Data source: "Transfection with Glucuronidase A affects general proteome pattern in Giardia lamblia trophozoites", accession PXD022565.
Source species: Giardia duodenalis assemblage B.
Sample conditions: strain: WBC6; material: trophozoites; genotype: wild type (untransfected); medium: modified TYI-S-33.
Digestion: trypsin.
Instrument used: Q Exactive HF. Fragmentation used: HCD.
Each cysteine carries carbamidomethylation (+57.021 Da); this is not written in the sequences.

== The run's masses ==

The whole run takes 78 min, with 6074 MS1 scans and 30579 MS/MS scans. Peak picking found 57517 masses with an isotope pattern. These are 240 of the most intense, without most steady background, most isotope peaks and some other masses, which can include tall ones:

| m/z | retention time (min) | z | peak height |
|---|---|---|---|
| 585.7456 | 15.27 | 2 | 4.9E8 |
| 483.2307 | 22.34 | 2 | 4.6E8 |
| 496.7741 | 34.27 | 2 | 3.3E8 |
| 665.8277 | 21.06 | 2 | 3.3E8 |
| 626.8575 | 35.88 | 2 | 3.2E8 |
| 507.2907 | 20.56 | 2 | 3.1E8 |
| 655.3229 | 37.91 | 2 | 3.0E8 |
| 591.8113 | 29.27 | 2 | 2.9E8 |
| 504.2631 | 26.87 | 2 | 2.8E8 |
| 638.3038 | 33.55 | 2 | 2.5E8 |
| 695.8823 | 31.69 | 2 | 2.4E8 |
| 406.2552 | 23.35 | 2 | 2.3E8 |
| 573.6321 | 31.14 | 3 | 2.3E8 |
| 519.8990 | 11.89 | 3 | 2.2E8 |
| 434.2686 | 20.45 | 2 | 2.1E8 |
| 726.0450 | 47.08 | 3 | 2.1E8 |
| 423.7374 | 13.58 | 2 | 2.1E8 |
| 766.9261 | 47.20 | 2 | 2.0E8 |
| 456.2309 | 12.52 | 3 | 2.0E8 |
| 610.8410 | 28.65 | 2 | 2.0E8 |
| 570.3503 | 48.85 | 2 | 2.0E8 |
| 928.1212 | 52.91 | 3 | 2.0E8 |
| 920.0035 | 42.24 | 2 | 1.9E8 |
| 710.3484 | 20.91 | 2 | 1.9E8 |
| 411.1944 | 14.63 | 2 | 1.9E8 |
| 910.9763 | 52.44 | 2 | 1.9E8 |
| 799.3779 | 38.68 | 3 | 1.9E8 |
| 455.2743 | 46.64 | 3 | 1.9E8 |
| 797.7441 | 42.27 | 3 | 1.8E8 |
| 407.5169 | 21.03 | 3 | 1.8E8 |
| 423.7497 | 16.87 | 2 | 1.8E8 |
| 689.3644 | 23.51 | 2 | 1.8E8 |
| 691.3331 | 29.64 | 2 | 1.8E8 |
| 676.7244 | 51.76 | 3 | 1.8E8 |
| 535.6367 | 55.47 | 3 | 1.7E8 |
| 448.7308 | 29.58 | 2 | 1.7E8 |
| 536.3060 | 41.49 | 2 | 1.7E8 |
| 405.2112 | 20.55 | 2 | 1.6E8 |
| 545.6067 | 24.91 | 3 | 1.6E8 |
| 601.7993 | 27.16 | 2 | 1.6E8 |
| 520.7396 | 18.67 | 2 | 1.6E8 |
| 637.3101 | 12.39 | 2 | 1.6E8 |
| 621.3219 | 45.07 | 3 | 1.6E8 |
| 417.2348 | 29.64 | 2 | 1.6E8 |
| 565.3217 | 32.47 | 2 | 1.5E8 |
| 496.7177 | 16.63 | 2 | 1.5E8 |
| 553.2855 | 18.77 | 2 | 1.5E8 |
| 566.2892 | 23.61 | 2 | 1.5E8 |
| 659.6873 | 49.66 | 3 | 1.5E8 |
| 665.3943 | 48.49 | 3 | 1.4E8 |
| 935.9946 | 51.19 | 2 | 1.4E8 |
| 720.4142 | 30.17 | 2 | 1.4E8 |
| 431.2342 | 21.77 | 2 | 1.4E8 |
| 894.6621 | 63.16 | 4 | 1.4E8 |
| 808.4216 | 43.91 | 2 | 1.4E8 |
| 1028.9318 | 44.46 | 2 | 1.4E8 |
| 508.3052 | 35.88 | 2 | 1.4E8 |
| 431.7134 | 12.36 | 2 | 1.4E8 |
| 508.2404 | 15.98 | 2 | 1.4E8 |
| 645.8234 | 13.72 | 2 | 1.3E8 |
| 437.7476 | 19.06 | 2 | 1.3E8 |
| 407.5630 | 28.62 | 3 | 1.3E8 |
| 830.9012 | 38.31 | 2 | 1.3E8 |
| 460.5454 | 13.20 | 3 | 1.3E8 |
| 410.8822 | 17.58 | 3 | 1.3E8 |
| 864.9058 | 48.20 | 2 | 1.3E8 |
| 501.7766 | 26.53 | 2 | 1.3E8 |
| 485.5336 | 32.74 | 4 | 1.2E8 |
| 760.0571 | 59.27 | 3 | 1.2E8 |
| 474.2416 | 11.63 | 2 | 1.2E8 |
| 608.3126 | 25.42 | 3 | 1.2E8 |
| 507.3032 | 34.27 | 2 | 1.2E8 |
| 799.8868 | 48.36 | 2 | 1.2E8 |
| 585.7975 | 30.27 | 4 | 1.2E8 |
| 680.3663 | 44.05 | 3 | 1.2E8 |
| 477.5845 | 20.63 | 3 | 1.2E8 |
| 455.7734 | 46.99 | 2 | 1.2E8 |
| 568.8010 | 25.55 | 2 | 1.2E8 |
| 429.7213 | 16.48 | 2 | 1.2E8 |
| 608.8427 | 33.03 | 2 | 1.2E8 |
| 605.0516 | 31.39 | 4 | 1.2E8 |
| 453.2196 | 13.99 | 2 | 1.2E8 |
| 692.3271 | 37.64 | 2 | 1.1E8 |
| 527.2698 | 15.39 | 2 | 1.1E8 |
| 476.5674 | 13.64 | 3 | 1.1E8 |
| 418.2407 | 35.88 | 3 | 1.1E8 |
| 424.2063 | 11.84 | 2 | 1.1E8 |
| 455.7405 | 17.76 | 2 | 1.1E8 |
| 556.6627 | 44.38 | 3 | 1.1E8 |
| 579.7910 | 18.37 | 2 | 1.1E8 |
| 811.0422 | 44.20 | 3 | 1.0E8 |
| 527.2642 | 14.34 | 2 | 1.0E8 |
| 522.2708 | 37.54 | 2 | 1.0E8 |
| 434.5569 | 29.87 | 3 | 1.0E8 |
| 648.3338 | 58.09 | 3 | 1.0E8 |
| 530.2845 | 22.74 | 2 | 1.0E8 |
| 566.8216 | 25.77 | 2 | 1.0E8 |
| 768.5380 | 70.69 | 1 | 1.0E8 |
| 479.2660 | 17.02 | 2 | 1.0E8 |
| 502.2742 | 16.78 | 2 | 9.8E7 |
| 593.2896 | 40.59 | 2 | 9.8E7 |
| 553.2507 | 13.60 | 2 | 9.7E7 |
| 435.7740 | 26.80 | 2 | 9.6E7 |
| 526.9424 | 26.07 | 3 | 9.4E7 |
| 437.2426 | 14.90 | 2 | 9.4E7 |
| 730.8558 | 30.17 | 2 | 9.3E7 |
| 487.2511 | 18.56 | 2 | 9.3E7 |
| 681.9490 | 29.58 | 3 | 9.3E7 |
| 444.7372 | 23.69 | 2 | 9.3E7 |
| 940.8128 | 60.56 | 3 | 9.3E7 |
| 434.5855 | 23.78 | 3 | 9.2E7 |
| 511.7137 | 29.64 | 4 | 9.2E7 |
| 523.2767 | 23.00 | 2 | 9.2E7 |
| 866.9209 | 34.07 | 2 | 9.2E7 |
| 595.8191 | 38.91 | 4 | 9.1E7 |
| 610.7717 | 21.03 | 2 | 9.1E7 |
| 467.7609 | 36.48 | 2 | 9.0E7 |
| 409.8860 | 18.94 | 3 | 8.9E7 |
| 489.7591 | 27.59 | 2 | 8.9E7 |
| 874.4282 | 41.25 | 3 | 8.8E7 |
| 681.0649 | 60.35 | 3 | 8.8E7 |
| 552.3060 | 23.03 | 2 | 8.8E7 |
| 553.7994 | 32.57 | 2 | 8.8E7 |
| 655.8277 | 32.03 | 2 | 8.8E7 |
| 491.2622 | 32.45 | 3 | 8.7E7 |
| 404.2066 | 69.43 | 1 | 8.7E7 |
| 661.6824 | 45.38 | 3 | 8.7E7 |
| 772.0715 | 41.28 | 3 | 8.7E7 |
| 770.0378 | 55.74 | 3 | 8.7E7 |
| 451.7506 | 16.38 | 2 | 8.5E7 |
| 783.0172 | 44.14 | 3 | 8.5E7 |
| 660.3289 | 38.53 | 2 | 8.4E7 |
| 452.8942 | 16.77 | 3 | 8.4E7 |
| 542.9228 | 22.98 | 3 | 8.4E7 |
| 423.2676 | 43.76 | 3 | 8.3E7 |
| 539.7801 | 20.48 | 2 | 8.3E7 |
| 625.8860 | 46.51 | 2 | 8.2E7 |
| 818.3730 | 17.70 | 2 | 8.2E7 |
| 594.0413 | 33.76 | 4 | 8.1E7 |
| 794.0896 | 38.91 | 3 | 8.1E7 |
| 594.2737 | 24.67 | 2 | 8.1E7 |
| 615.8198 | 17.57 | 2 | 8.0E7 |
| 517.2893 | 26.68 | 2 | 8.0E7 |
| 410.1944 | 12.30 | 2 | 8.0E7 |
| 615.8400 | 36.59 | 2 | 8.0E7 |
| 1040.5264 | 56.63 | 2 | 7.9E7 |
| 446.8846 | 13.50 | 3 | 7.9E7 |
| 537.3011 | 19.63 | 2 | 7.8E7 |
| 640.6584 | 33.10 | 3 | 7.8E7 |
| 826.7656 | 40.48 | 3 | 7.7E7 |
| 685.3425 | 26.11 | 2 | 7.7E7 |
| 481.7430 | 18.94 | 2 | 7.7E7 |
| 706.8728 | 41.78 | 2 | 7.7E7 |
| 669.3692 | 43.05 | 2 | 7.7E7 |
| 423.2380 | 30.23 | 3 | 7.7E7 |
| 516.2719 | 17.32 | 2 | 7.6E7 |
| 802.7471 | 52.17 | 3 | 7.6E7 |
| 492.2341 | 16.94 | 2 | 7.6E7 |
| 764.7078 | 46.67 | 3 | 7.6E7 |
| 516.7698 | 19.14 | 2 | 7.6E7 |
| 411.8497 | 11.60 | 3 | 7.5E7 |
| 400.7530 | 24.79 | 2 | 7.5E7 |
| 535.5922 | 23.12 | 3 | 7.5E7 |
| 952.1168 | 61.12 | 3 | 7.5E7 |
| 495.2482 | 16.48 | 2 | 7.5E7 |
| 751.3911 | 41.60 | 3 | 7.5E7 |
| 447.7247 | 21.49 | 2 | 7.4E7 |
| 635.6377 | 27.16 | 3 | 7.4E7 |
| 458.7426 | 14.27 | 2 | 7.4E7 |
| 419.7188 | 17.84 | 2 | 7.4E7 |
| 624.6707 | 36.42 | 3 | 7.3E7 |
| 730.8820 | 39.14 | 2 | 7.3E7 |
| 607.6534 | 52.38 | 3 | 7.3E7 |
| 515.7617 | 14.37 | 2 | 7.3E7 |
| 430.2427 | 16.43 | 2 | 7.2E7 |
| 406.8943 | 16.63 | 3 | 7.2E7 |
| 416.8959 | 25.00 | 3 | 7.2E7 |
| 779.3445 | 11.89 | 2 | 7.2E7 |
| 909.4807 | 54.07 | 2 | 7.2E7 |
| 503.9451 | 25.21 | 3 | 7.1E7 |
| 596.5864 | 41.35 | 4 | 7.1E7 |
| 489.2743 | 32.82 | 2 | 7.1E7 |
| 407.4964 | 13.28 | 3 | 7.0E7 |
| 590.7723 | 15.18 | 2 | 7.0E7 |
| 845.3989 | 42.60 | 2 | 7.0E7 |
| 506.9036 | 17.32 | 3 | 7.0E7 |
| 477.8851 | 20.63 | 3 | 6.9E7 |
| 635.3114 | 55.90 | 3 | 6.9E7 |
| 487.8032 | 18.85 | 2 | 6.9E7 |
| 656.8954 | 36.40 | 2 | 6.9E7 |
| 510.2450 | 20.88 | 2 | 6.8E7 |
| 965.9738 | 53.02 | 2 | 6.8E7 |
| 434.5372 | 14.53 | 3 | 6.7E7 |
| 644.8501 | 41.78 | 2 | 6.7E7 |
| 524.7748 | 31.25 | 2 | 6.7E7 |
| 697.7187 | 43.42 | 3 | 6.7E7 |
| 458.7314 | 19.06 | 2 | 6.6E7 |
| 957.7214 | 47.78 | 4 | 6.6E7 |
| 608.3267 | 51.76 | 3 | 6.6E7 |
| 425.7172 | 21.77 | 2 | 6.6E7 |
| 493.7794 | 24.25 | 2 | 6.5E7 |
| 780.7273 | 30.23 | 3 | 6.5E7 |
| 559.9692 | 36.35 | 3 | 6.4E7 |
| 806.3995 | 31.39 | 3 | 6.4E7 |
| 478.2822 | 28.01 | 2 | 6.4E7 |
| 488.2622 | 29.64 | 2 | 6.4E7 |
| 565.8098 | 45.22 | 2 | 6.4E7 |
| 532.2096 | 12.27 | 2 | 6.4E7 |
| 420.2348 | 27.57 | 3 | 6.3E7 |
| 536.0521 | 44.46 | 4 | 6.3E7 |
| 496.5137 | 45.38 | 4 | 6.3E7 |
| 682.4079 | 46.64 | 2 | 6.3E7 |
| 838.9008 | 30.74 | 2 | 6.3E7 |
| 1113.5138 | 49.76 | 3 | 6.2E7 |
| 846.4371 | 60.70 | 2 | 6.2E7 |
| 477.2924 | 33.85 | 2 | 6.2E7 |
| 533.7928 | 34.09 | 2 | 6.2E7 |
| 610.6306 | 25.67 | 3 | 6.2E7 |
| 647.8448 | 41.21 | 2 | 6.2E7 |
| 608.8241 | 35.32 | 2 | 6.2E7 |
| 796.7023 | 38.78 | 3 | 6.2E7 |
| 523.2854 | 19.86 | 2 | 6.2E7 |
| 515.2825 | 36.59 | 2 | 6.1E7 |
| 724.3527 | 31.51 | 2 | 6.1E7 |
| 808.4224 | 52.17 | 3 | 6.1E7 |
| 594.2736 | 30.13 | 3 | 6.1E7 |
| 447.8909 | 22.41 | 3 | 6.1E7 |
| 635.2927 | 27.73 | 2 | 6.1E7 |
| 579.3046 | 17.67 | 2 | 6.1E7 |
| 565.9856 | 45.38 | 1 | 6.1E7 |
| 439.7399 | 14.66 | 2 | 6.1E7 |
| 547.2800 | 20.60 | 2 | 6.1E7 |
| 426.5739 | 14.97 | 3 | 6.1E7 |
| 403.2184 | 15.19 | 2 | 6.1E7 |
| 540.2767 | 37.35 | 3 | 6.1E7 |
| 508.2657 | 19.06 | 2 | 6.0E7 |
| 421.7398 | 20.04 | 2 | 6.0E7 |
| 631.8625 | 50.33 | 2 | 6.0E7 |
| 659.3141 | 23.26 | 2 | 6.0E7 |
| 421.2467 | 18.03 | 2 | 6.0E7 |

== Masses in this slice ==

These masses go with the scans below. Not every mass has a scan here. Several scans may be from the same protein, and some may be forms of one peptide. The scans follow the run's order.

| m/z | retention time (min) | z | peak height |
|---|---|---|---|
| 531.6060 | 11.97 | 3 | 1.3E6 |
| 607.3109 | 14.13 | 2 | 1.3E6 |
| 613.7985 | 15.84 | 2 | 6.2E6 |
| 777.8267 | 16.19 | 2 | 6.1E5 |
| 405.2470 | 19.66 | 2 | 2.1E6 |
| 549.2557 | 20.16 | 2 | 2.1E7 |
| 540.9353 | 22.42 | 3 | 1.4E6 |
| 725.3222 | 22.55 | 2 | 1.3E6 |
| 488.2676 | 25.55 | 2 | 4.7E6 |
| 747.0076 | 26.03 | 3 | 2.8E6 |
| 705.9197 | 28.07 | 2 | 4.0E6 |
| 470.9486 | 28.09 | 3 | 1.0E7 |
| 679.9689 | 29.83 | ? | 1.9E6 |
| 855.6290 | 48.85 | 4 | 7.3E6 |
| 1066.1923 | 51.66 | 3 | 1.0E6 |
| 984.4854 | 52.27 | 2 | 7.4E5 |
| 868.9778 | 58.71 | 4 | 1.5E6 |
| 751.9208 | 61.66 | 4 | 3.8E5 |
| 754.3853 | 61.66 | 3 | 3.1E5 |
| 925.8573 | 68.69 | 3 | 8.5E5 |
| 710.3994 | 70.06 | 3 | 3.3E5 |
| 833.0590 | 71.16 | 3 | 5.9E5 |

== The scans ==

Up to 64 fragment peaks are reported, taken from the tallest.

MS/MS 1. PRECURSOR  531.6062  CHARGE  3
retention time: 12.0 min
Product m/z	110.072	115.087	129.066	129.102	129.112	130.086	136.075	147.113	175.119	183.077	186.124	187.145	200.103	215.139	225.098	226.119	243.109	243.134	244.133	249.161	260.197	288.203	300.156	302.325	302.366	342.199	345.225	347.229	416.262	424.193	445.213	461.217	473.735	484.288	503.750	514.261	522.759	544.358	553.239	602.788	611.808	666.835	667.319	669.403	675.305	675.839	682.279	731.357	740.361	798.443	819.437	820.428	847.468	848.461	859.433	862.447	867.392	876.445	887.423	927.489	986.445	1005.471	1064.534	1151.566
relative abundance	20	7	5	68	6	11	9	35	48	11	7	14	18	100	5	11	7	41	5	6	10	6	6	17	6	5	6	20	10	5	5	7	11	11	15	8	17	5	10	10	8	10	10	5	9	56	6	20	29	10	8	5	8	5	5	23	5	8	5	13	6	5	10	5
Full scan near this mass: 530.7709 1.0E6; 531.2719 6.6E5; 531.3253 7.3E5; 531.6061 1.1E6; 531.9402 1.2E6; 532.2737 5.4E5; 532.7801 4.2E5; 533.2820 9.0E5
Fragment assignments:
* 147.113 = y1 +K
* 260.197 = y2 +I
* 347.229 = y3 +S
* 484.288 = y4 +H
* 669.403 = y6 +GK
* 798.443 = y7 +E
* 927.489 = y8 +E
* 1064.534 = y9 +H
* 1151.566 = y10 +S
* 611.808 = y11²⁺ +A
* 675.839 = y13²⁺ +GA
* 740.361 = y14²⁺ +E
* 243.134 = b2 +IE
* 300.156 = b3 +G
* 129.102 = y1-H2O
* 130.086 = y1-NH3
* 666.835 = y13-H2O²⁺
* 731.357 = y14-H2O²⁺
* 215.139 = a2
* 129.066 = int. GA
* 186.124 = int. GK
* 200.103 = int. GAA
* 225.098 = int. SH
* 110.072 = immonium H
Suggested sequence: IEGAASHEEGKHSIK
Estimated confidence: high

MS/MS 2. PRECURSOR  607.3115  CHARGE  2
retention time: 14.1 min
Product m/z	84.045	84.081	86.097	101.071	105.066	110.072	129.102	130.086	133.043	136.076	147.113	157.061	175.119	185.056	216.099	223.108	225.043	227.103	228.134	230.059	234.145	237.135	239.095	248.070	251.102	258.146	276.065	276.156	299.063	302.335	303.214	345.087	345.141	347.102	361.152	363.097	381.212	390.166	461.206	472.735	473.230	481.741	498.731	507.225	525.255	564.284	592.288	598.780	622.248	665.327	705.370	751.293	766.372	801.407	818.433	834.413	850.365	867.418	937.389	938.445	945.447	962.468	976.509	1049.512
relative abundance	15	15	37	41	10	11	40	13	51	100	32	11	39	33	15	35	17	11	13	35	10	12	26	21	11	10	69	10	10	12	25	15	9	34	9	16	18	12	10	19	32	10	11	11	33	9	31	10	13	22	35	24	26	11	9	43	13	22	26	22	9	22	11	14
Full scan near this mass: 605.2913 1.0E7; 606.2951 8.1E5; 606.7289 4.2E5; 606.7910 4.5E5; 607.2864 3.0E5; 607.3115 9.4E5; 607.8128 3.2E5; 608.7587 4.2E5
Fragment assignments:
* 147.113 = y1 +K
* 234.145 = y2 +S
* 801.407 = y7
* 228.134 = b2 +IN
* 129.102 = y1-H2O
* 130.086 = y1-NH3
* 962.468 = b9-H2O
* 481.741 = b9-H2O²⁺
* 1049.512 = b10-H2O
* 525.255 = b10-H2O²⁺
* 84.045 = immonium Q-NH3
* 84.081 = immonium K-NH3
* 86.097 = immonium L/I
* 101.071 = immonium Q
* 110.072 = immonium H
Suggested sequence: INGQTLTHDSK
Estimated confidence: fairly high
Further peaks fit a co-eluting peptide: CDSVEDCAEK, 2+, precursor 606.73. Ions: b2 276.065, y2 276.156, b3 363.097, y4 507.225, y5 622.248, y6 751.293, y7 850.365, y8 937.389

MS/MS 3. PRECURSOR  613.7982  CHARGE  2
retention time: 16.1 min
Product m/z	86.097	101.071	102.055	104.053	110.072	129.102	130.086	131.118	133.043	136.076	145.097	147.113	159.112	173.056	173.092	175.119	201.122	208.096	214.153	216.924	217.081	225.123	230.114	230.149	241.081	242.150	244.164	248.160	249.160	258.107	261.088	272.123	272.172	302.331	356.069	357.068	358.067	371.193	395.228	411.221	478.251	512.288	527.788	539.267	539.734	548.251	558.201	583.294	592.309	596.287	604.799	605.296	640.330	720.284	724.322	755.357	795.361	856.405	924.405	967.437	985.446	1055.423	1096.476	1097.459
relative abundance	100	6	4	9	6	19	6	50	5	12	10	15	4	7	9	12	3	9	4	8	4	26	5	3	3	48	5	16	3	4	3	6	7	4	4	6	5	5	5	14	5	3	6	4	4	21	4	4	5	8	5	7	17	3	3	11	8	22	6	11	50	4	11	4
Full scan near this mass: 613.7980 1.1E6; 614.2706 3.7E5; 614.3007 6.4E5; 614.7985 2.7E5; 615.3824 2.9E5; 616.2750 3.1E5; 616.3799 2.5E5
Fragment assignments:
* 147.113 = y1 +K
* 248.160 = y2 +T
* 411.221 = y3 +Y
* 640.330 = y5 +TQ
* 755.357 = y6 +D
* 856.405 = y7 +T
* 985.446 = y8 +E
* 242.150 = b2 +LQ
* 371.193 = b3 +E
* 129.102 = y1-H2O
* 130.086 = y1-NH3
* 230.149 = y2-H2O
* 967.437 = y8-H2O
* 1096.476 = y9-NH3
* 548.251 = y9-H2O²⁺
* 225.123 = b2-NH3
* 214.153 = a2
* 604.799 = precursor-H2O²⁺
* 217.081 = int. TD
* 230.114 = int. TQ
* 258.107 = int. QE
* 86.097 = immonium L/I
* 101.071 = immonium Q
* 102.055 = immonium E
* 136.076 = immonium Y
* 605.296 = precursor-H2O²⁺+i
Suggested sequence: LQETDTQYTK
Estimated confidence: high

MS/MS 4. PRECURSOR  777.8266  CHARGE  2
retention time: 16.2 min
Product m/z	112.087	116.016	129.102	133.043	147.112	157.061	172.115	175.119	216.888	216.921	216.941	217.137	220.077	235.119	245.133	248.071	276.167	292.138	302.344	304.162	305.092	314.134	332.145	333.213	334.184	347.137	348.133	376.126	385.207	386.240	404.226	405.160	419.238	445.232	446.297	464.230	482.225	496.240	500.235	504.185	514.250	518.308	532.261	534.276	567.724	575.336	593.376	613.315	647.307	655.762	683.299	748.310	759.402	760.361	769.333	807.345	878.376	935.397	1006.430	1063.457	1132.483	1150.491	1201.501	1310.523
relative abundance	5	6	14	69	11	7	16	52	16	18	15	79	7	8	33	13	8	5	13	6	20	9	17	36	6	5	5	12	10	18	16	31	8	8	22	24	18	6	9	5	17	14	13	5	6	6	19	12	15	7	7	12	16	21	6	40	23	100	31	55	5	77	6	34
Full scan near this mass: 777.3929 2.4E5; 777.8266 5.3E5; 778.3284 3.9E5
Fragment assignments:
* 175.119 = y1 +R
* 276.167 = y2 +T
* 404.226 = y3 +Q
* 647.307 = y5 +NE
* 807.345 = y6 +C
* 878.376 = y7 +A
* 935.397 = y8 +G
* 1006.430 = y9 +A
* 1063.457 = y10 +G
* 1150.491 = y11 +S
* 1310.523 = y12 +C
* 655.762 = y12²⁺
* 245.133 = b2 +ML
* 405.160 = b3 +C
* 748.310 = b8
* 1132.483 = y11-H2O
* 217.137 = a2
* 220.077 = int. CS-CO
* 248.071 = int. CS
* 305.092 = int. CSG
* 376.126 = int. CSGA
* 112.087 = immonium R-NH3
* 133.043 = immonium C(cam)
Suggested sequence: MLCSGAGACNEQTR
Estimated confidence: high

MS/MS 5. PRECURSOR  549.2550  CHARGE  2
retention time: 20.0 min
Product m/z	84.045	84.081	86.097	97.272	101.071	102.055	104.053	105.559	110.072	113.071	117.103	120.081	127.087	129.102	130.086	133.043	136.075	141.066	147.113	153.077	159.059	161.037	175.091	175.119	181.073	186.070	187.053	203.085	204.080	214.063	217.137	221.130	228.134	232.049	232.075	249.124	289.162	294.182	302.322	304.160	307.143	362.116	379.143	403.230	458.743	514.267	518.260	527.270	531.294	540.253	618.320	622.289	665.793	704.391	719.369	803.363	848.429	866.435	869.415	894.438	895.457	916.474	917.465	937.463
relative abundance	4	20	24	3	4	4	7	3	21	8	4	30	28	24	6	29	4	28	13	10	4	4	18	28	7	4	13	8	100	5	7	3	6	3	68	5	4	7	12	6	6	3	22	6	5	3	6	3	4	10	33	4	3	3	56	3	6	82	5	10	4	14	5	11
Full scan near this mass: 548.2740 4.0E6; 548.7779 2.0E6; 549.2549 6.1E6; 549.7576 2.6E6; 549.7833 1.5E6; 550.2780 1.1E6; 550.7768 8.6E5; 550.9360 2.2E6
Fragment assignments:
* 175.119 = y1 +R
* 304.160 = y2 +E
* 403.230 = y3 +V
* 618.320 = y5 +SQ
* 719.369 = y6 +T
* 866.435 = y7 +F
* 232.075 = b2 +CA
* 379.143 = b3 +F
* 848.429 = y7-H2O
* 214.063 = b2-H2O
* 133.043 = a1
* 204.080 = a2
* 540.253 = precursor-H2O²⁺
* 221.130 = int. FT-CO
* 228.134 = int. QV
* 249.124 = int. FT
* 84.045 = immonium E-H2O
* 101.071 = immonium Q
* 102.055 = immonium E
* 120.081 = immonium F
Suggested sequence: CAFTSQVER
Estimated confidence: high

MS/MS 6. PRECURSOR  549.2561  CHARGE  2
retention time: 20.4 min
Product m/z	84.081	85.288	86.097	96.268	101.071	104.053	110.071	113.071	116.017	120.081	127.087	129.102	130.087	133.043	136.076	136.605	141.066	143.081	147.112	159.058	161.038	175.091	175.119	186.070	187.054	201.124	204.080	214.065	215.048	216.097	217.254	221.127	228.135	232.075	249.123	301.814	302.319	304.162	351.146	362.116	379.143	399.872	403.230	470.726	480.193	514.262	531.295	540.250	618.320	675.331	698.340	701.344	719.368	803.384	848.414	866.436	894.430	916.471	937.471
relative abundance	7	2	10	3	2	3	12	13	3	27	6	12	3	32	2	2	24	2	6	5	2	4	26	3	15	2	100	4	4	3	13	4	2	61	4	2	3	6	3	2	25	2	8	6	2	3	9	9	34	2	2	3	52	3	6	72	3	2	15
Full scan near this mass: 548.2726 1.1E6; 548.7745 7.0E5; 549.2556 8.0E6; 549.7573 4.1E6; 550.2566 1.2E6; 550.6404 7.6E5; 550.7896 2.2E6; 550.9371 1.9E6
The same precursor as scan 5 and at about the same time. Recurring here: that scan's b2, b3, y1, y2, y3, y5, y6 and y7.
Fragment assignments:
* 175.119 = y1 +R
* 304.162 = y2 +E
* 403.230 = y3 +V
* 618.320 = y5 +SQ
* 719.368 = y6 +T
* 866.436 = y7 +F
* 937.471 = y8 +A
* 232.075 = b2 +CA
* 379.143 = b3 +F
* 480.193 = b4 +T
* 514.262 = y4-NH3
* 214.065 = b2-H2O
* 133.043 = a1
* 204.080 = a2
* 351.146 = a3
* 540.250 = precursor-H2O²⁺
* 216.097 = int. SQ
* 221.127 = int. FT-CO
* 228.135 = int. QV
* 249.123 = int. FT
* 101.071 = immonium Q
* 120.081 = immonium F
Suggested sequence: CAFTSQVER
Estimated confidence: high

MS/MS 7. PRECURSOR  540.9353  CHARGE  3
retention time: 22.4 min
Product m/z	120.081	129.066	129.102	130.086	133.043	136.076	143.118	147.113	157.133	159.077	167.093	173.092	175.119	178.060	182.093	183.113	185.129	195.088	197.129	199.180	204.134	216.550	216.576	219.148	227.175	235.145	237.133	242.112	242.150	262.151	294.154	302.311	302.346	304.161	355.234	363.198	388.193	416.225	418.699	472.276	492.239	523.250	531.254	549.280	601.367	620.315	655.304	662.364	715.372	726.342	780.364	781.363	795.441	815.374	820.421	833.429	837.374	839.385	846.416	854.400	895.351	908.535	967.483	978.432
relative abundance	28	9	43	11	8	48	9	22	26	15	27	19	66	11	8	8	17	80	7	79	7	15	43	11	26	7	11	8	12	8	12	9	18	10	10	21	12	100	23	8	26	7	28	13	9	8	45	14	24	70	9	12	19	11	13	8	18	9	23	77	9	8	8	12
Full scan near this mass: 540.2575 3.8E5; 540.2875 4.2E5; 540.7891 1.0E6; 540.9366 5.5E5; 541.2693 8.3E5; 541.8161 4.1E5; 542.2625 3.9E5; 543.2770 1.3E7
Fragment assignments:
* 175.119 = y1 +R
* 416.225 = y4 +PSG
* 531.254 = y5 +D
* 715.372 = y7 +AL
* 846.416 = y8 +M
* 492.239 = y9²⁺ +H
* 195.088 = b2 +GH
* 294.154 = b3 +V
* 388.193 = b8²⁺
* 620.315 = b7-H2O
* 167.093 = a2
* 242.112 = int. PSG
Suggested sequence: GHVGTVSHMALDPSGR
Estimated confidence: high
Further peaks fit a co-eluting peptide: LLQAYETSR, 2+, precursor 540.79. Ions: b2 227.175, y2 262.151, b3 355.234, y3 363.198, y5 655.304, y6 726.342, y7 854.400, y8 967.483

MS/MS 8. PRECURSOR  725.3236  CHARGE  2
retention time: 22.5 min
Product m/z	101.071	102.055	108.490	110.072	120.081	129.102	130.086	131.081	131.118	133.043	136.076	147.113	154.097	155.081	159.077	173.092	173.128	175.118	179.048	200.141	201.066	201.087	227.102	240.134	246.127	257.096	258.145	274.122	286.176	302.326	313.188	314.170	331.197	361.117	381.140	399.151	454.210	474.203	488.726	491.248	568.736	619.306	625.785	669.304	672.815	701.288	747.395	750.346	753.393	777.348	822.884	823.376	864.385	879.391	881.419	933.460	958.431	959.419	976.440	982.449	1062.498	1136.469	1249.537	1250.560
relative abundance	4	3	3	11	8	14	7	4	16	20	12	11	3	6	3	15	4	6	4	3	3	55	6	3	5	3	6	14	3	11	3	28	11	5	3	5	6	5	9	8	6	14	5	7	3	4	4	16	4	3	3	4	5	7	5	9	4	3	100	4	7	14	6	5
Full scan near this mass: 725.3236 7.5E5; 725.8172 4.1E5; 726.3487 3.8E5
Fragment assignments:
* 147.113 = y1 +K
* 491.248 = y4 +SQE
* 619.306 = y6 +GA
* 750.346 = y7 +M
* 879.391 = y8 +E
* 976.440 = y9 +P
* 488.726 = y9²⁺
* 1136.469 = y10 +C
* 568.736 = y10²⁺
* 1249.537 = y11 +L
* 201.087 = b2 +AE
* 314.170 = b3 +L
* 474.203 = b4 +C
* 129.102 = y1-H2O
* 130.086 = y1-NH3
* 258.145 = y2-H2O
* 958.431 = y9-H2O
* 959.419 = y9-NH3
* 173.092 = a2
* 286.176 = a3
* 131.081 = int. AS-CO
* 159.077 = int. AS
* 227.102 = int. PE
* 246.127 = int. LC-CO
* 274.122 = int. LC
* 101.071 = immonium Q
* 102.055 = immonium E
* 133.043 = immonium C(cam)
Suggested sequence: AELCPEMGASQEK
Estimated confidence: high

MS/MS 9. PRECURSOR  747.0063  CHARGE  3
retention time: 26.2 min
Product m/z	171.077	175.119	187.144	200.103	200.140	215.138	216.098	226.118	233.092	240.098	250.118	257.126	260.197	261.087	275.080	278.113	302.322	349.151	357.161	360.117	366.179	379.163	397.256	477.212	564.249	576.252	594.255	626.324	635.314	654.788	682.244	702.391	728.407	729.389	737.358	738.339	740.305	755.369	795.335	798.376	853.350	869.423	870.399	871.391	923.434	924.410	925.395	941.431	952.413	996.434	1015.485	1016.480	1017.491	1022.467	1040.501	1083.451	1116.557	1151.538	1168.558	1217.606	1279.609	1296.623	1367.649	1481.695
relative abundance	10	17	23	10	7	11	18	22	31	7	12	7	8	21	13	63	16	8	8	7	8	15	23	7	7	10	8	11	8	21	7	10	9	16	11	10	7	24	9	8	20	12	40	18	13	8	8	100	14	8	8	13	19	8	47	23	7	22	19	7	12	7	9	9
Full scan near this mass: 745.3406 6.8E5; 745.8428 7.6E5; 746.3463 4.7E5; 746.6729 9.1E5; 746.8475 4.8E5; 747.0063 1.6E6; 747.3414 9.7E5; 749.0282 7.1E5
Fragment assignments:
* 260.197 = y2 +LK
* 397.256 = y3 +H
* 626.324 = y5 +ND
* 755.369 = y6 +E
* 870.399 = y7 +D
* 941.431 = y8 +A
* 1040.501 = y9 +V
* 1168.558 = y10 +Q
* 1296.623 = y11 +Q
* 1367.649 = y12 +A
* 1481.695 = y13 +N
* 278.113 = b2 +YN
* 379.163 = b3 +T
* 594.255 = b5 +SQ
* 737.358 = y6-H2O
* 738.339 = y6-NH3
* 923.434 = y8-H2O
* 924.410 = y8-NH3
* 1151.538 = y10-NH3
* 261.087 = b2-NH3
* 853.350 = b7-H2O
* 250.118 = a2
* 200.103 = int. AQ
* 216.098 = int. NT
* 257.126 = int. QQ
* 349.151 = int. YNA
* 366.179 = int. DHL
* 477.212 = int. QYNA
Suggested sequence: YNTSQYNAQQVADENDHLK at M+1
Estimated confidence: high

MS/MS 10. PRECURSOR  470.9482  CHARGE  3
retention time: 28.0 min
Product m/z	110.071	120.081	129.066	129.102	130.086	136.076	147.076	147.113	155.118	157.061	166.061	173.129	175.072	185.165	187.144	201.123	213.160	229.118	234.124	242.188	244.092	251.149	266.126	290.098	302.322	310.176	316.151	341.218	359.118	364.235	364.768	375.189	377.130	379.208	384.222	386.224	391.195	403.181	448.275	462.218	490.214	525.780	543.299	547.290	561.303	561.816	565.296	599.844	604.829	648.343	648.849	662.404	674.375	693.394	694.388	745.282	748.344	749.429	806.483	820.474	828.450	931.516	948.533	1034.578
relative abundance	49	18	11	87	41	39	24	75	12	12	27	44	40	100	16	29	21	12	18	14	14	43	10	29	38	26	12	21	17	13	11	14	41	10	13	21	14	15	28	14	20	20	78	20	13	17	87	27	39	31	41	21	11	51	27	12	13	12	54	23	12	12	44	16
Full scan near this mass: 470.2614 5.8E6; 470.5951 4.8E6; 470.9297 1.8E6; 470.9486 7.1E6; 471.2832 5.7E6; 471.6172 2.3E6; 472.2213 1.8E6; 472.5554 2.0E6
Fragment assignments:
* 147.113 = y1 +K
* 448.275 = y4 +TSI
* 820.474 = y8
* 948.533 = y9 +Q
* 543.299 = y10²⁺ +H
* 599.844 = y11²⁺ +I
* 213.160 = b2 +VI
* 662.404 = b6
* 749.429 = b7 +S
* 129.102 = y1-H2O
* 130.086 = y1-NH3
* 242.188 = y2-H2O
* 931.516 = y9-NH3
* 185.165 = a2
* 364.235 = int. IIH
* 379.208 = int. IHQ
* 110.071 = immonium H
Suggested sequence: VIIHQASTLTSIK
Estimated confidence: high
Further peaks fit a co-eluting peptide: LSSSDIIKPSAYK, 3+, precursor 470.26. Ions: b2 201.123, y2 310.176, b4 375.189, b5 490.214, y5 565.296, y6 693.394

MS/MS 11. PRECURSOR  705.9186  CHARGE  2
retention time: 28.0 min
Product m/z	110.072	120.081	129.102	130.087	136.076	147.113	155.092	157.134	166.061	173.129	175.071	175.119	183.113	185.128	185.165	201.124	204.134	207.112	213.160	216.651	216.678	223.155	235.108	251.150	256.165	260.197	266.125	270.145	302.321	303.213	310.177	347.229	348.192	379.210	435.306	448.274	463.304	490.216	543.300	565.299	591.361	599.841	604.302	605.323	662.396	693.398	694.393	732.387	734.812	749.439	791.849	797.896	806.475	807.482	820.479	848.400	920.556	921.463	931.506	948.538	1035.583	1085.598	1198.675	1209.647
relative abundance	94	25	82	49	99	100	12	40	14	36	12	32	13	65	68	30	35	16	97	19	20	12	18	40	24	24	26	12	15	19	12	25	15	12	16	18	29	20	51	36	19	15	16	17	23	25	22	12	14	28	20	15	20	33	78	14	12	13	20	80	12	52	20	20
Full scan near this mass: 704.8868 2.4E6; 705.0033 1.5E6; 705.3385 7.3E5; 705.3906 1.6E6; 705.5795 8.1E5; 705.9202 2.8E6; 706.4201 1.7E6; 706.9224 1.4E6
The same neutral mass as scan 10, at another charge and at about the same time. Shared peaks include scan 10's b6, b7, y1, y4, y8, y9, y10²⁺ and y11²⁺.
Fragment assignments:
* 147.113 = y1 +K
* 260.197 = y2 +I
* 347.229 = y3 +S
* 448.274 = y4 +T
* 820.479 = y8
* 948.538 = y9 +Q
* 1085.598 = y10 +H
* 543.300 = y10²⁺
* 1198.675 = y11 +I
* 599.841 = y11²⁺
* 213.160 = b2 +VI
* 463.304 = b4 +IH
* 591.361 = b5 +Q
* 662.396 = b6 +A
* 749.439 = b7 +S
* 129.102 = y1-H2O
* 130.087 = y1-NH3
* 931.506 = y9-NH3
* 185.165 = a2
* 435.306 = a4
* 173.129 = int. SI-CO
* 183.113 = int. SI-H2O
* 201.124 = int. SI
* 223.155 = int. IH-CO
* 251.150 = int. IH
* 266.125 = int. HQ
* 379.210 = int. IHQ
* 110.072 = immonium H
Suggested sequence: VIIHQASTLTSIK
Estimated confidence: high

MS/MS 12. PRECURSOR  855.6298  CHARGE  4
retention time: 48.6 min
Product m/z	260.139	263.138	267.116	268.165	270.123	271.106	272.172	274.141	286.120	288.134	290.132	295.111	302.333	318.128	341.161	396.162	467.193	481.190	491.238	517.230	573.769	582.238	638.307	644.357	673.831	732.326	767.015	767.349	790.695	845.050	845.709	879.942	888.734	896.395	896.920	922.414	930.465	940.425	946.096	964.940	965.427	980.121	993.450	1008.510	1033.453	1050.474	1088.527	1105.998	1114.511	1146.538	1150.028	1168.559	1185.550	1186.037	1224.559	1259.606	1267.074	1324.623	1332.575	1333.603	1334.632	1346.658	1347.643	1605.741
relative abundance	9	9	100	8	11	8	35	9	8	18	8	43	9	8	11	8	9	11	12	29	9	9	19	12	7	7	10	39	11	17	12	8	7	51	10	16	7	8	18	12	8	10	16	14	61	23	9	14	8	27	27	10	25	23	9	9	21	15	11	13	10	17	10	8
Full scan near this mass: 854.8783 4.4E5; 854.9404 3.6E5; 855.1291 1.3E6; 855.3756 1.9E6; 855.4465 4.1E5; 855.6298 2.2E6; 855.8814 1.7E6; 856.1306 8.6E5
Fragment assignments: nothing assigned
Suggested sequence: unidentified

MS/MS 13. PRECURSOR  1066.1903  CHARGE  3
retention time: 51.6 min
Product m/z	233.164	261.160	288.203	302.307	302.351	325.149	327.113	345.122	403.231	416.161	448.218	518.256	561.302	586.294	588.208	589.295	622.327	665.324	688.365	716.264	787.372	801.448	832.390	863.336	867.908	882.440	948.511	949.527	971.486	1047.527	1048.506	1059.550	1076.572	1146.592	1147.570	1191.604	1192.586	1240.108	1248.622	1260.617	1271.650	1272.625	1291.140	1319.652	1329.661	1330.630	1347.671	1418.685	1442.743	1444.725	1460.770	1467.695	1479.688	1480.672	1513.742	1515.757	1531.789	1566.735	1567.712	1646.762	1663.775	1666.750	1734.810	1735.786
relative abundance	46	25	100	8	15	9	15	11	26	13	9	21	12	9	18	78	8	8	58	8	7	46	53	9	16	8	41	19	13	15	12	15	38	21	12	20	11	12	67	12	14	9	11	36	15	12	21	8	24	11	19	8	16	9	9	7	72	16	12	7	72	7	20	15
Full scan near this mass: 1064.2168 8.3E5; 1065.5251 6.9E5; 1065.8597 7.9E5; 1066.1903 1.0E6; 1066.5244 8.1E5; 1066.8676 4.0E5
Fragment assignments:
* 288.203 = y2 +LR
* 403.231 = y3 +D
* 518.256 = y4 +D
* 589.295 = y5 +A
* 688.365 = y6 +V
* 801.448 = y7 +L
* 948.511 = y8 +F
* 1076.572 = y9 +Q
* 1191.604 = y10 +D
* 1248.622 = y11 +G
* 1319.652 = y12 +A
* 1479.688 = y13 +C
* 1566.735 = y14 +S
* 1663.775 = y15 +P
* 832.390 = y15²⁺
* 1734.810 = y16 +A
* 867.908 = y16²⁺
* 1467.695 = y27²⁺
* 261.160 = b2 +IF
* 561.302 = b5 +SNV
* 1047.527 = b9
* 1146.592 = b10 +V
* 1347.671 = b12 +NS
* 1531.789 = b14 +IA
* 1059.550 = y9-NH3
* 1646.762 = y15-NH3
* 1329.661 = b12-H2O
* 1330.630 = b12-NH3
* 665.324 = b12-H2O²⁺
* 1442.743 = b13-H2O
* 233.164 = a2
* 327.113 = int. PSC-H2O
* 345.122 = int. PSC
* 416.161 = int. APSC
* 448.218 = int. FSNV
* 588.208 = int. PSCAGD
Suggested sequence: IFSNVTTFHVNSIAPSCAGDQFLVADDLR at M+2
Estimated confidence: high

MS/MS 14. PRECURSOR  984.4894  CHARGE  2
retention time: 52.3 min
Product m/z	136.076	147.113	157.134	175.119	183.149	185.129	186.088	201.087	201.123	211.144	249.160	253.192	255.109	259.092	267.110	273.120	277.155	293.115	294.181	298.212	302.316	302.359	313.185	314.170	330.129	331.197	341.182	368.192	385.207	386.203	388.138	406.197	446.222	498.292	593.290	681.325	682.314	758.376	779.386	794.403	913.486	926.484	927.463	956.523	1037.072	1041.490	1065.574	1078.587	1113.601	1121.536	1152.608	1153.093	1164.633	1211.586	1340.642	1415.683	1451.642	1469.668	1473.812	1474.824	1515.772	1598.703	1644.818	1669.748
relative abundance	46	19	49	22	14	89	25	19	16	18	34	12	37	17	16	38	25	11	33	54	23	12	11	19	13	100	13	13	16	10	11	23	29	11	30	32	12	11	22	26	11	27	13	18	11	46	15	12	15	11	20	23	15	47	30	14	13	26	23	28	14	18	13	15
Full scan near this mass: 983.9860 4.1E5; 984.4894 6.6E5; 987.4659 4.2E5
Fragment assignments:
* 147.113 = y1 +K
* 331.197 = y3 +PS
* 446.222 = y4 +D
* 593.290 = y5 +F
* 779.386 = y7 +SV
* 1211.586 = y11
* 1340.642 = y12 +E
* 1469.668 = y13 +E
* 1598.703 = y14 +E
* 1669.748 = y15 +A
* 185.129 = b2 +AL
* 298.212 = b3 +L
* 498.292 = b5 +AE
* 926.484 = b9
* 1041.490 = b10 +D
* 313.185 = y3-H2O
* 314.170 = y3-NH3
* 1451.642 = y13-H2O
* 157.134 = a2
* 201.087 = int. AE
* 259.092 = int. EE
* 330.129 = int. AEE
Suggested sequence: ALLAEEEGIDFSVFDPSK at M+1
Estimated confidence: high

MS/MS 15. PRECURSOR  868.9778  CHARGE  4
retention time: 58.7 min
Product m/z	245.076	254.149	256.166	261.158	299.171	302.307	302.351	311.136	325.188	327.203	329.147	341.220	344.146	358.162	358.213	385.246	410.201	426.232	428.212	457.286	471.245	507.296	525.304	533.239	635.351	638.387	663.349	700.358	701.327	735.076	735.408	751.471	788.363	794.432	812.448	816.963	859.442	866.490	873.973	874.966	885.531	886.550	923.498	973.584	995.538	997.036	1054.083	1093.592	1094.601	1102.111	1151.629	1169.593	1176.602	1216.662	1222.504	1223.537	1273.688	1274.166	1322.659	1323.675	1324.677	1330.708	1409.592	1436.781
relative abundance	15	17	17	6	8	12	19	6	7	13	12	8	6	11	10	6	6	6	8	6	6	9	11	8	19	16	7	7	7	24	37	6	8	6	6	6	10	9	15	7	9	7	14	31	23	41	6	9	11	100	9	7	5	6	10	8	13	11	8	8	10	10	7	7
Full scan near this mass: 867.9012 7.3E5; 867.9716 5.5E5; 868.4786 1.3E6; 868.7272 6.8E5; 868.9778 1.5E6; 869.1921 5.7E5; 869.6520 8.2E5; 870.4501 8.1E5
Fragment assignments:
* 635.351 = y5
* 973.584 = y8 +PLK
* 816.963 = y14²⁺
* 873.973 = y15²⁺ +N
* 923.498 = y16²⁺ +V
* 997.036 = y17²⁺ +F
* 1102.111 = y19²⁺ +PI
* 735.076 = y19³⁺
* 1151.629 = y20²⁺ +V
* 1273.688 = y22²⁺ +DE
* 329.147 = b4
* 428.212 = b5 +V
* 812.448 = b9
* 1169.593 = b12 +IDE
* 358.213 = y3-NH3
* 1093.592 = y19-NH3²⁺
* 311.136 = b4-H2O
* 410.201 = b5-H2O
* 794.432 = b9-H2O
* 245.076 = int. DE
* 254.149 = int. PGV
* 261.158 = int. IF
* 325.188 = int. PGVA
* 327.203 = int. TKP
* 344.146 = int. DEV
* 358.162 = int. IDE
* 385.246 = int. ATVI
* 426.232 = int. PGVAT
* 471.245 = int. IIDE
* 525.304 = int. PGVATV
* 735.408 = y19³⁺+i
Suggested sequence: SSPGVATVIIDEVPIFVNTEEATKPLKPYVTR at M+2
Estimated confidence: fairly high

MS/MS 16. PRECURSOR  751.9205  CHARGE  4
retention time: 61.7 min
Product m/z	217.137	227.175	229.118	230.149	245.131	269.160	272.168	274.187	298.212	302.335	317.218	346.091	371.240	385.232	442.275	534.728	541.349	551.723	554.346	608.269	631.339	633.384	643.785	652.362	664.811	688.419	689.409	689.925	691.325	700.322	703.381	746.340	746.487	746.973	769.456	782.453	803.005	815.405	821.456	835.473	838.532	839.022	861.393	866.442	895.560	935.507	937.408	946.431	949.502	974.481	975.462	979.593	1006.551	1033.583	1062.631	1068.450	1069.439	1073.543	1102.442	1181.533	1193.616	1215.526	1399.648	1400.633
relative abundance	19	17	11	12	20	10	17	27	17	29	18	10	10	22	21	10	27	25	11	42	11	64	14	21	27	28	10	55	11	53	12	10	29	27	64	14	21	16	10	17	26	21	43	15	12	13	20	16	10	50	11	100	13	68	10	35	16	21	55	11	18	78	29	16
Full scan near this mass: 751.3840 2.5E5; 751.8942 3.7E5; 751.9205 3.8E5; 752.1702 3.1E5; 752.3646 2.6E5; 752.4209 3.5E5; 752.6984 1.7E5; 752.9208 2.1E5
Fragment assignments: nothing assigned
Suggested sequence: unknown

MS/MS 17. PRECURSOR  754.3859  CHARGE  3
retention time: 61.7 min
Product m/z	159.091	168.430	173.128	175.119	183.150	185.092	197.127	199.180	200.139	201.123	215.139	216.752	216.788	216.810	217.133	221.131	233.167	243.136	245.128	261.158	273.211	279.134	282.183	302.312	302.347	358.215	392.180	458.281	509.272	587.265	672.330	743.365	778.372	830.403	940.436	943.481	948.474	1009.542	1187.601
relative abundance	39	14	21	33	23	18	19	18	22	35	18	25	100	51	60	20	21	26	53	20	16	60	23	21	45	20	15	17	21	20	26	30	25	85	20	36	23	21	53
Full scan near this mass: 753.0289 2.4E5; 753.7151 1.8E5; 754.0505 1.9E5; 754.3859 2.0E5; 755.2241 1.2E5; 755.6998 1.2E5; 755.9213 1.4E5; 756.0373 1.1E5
Fragment assignments:
* 509.272 = y4
* 672.330 = y5 +Y
* 743.365 = y6 +A
* 1187.601 = y10
* 830.403 = b7
* 943.481 = b8 +L
* 282.183 = b3-H2O
* 159.091 = immonium W
Suggested sequence: VSIWSEQLEPFLSAYNFTK at M+2
Estimated confidence: fairly high

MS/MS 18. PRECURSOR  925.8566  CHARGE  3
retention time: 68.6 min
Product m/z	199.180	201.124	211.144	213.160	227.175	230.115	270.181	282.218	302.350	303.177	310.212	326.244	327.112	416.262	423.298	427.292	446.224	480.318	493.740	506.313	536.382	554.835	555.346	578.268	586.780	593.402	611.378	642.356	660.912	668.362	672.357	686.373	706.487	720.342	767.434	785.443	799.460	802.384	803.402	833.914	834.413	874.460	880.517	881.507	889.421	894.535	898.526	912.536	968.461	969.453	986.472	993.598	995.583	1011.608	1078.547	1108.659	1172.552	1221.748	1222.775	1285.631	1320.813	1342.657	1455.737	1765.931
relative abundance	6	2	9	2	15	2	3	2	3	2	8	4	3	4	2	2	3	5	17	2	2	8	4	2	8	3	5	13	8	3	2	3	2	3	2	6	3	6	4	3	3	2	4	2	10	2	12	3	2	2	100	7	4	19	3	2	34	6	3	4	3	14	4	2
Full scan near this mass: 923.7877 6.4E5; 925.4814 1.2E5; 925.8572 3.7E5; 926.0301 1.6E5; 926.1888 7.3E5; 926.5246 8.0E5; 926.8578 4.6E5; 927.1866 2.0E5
Fragment assignments:
* 303.177 = y2 +QR
* 416.262 = y3 +L
* 642.356 = y5 +PE
* 802.384 = y6 +C
* 889.421 = y7 +S
* 986.472 = y8 +P
* 493.740 = y8²⁺
* 1172.552 = y9 +W
* 586.780 = y9²⁺
* 1285.631 = y10 +I
* 1342.657 = y11 +G
* 1455.737 = y12 +L
* 227.175 = b2 +LL
* 326.244 = b3 +V
* 427.292 = b4 +T
* 555.346 = b5 +Q
* 785.443 = b7 +TE
* 898.526 = b8 +L
* 1011.608 = b9 +L
* 1108.659 = b10 +P
* 1221.748 = b11 +L
* 1320.813 = b12 +V
* 968.461 = y8-H2O
* 969.453 = y8-NH3
* 578.268 = y9-NH3²⁺
* 874.460 = y15-NH3²⁺
* 767.434 = b7-H2O
* 880.517 = b8-H2O
* 993.598 = b9-H2O
* 199.180 = a2
* 201.124 = int. VT
* 211.144 = int. LP
* 213.160 = int. LV
* 230.115 = int. TQ
* 270.181 = int. VLG
* 310.212 = int. PLV
* 423.298 = int. LPLV
* 480.318 = int. PLVLG
* 593.402 = int. PLVLGI
Suggested sequence: LLVTQTELLPLVLGIWPSCPELQR
Estimated confidence: high

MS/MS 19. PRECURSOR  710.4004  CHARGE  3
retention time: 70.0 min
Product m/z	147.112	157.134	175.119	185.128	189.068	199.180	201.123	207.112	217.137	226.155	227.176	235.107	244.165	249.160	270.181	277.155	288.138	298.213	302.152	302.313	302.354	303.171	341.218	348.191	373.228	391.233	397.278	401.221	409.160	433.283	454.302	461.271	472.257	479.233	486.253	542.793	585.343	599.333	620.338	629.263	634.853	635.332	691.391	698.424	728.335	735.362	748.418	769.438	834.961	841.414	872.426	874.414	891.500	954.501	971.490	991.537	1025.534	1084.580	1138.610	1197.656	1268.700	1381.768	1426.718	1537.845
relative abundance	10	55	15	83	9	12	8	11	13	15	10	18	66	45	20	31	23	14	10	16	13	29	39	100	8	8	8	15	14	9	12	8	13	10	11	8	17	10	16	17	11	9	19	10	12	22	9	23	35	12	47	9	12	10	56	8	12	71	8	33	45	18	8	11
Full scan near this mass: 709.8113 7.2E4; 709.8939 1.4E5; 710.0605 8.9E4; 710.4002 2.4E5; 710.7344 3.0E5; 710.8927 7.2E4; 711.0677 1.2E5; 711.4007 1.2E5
Fragment assignments:
* 147.112 = y1 +K
* 244.165 = y2 +P
* 391.233 = y3 +F
* 620.338 = y6 +TGA
* 735.362 = y7 +D
* 872.426 = y8 +H
* 971.490 = y9 +V
* 486.253 = y9²⁺
* 1084.580 = y10 +I
* 542.793 = y10²⁺
* 1197.656 = y11 +I
* 599.333 = y11²⁺
* 1268.700 = y12 +A
* 634.853 = y12²⁺
* 1381.768 = y13 +I
* 691.391 = y13²⁺
* 1537.845 = y15 +GV
* 769.438 = y15²⁺
* 834.961 = y16²⁺ +M
* 891.500 = y17²⁺ +L
* 185.128 = b2 +IA
* 348.191 = b3 +Y
* 461.271 = b4 +L
* 748.418 = b7 +MGV
* 226.155 = y2-H2O
* 157.134 = a2
* 433.283 = a4
* 189.068 = int. MG
* 199.180 = int. II-CO
* 207.112 = int. AY-CO
* 227.176 = int. II
* 235.107 = int. AY
* 249.160 = int. YL-CO
* 270.181 = int. GVI
* 277.155 = int. YL
* 288.138 = int. MGV
* 298.213 = int. IAI
* 302.152 = int. LMG
* 341.218 = int. GVIA
* 397.278 = int. VIAI
* 401.221 = int. LMGV
* 479.233 = int. AYLM
Suggested sequence: IAYLMGVIAIIVHDTGAFPK
Estimated confidence: high

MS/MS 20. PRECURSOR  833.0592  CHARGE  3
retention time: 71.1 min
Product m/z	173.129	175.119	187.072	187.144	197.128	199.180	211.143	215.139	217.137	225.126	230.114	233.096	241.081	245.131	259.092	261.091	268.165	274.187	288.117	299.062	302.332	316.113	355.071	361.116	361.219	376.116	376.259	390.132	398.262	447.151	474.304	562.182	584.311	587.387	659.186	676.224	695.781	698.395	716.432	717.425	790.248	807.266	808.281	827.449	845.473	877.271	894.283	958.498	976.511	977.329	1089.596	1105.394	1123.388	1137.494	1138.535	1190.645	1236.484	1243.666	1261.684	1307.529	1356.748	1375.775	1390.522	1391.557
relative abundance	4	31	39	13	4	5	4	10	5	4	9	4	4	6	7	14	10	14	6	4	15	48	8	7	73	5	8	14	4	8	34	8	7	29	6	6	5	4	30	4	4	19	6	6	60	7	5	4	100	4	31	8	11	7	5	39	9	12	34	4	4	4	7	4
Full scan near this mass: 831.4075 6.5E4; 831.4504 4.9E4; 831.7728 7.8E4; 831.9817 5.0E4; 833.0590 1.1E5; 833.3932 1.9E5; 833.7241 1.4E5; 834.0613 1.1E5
Fragment assignments:
* 175.119 = y1 +R
* 274.187 = y2 +V
* 361.219 = y3 +S
* 474.304 = y4 +L
* 587.387 = y5 +I
* 716.432 = y6 +E
* 845.473 = y7 +E
* 976.511 = y8 +M
* 1089.596 = y9 +I
* 1190.645 = y10 +T
* 1261.684 = y11 +A
* 187.072 = b2 +DA
* 316.113 = b3 +E
* 447.151 = b4 +M
* 562.182 = b5 +D
* 676.224 = b6 +N
* 807.266 = b7 +M
* 1236.484 = b11
* 1307.529 = b12 +A
* 958.498 = y8-H2O
* 1243.666 = y11-H2O
* 1356.748 = y12-H2O
* 877.271 = b8-NH3
* 977.329 = b9-H2O
* 1105.394 = b10-H2O
* 1391.557 = b13-NH3
* 288.117 = a3
* 187.144 = int. TI-CO
* 197.128 = int. TI-H2O
* 215.139 = int. TI
* 217.137 = int. IM-CO
* 230.114 = int. TQ
* 233.096 = int. EM-CO
* 241.081 = int. EE-H2O
* 245.131 = int. IM
* 259.092 = int. EE
* 261.091 = int. EM
* 361.116 = int. MDN
* 376.116 = int. EMD
* 390.132 = int. MEE
Suggested sequence: DAEMDNMSTQIATIMEEILSVR
Estimated confidence: high

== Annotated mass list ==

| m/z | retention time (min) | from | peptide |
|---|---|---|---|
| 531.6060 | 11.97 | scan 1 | IEGAASHEEGKHSIK |
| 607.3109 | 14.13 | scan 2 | INGQTLTHDSK |
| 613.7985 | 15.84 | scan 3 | LQETDTQYTK |
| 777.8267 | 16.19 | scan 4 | MLCSGAGACNEQTR |
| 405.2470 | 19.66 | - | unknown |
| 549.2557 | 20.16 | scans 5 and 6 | CAFTSQVER |
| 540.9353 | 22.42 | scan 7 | GHVGTVSHMALDPSGR |
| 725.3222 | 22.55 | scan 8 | AELCPEMGASQEK |
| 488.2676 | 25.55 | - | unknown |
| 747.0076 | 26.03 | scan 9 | YNTSQYNAQQVADENDHLK at M+1 |
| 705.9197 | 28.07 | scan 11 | VIIHQASTLTSIK |
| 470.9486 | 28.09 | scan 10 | VIIHQASTLTSIK |
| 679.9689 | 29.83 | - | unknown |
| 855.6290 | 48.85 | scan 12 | unknown |
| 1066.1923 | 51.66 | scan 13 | IFSNVTTFHVNSIAPSCAGDQFLVADDLR at M+2 |
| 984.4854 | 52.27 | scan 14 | ALLAEEEGIDFSVFDPSK at M+1 |
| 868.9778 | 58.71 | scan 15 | SSPGVATVIIDEVPIFVNTEEATKPLKPYVTR at M+2 |
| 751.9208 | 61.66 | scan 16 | unknown |
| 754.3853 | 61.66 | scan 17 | VSIWSEQLEPFLSAYNFTK at M+2 |
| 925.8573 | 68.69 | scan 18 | LLVTQTELLPLVLGIWPSCPELQR |
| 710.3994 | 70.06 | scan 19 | IAYLMGVIAIIVHDTGAFPK |
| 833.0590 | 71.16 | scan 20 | DAEMDNMSTQIATIMEEILSVR |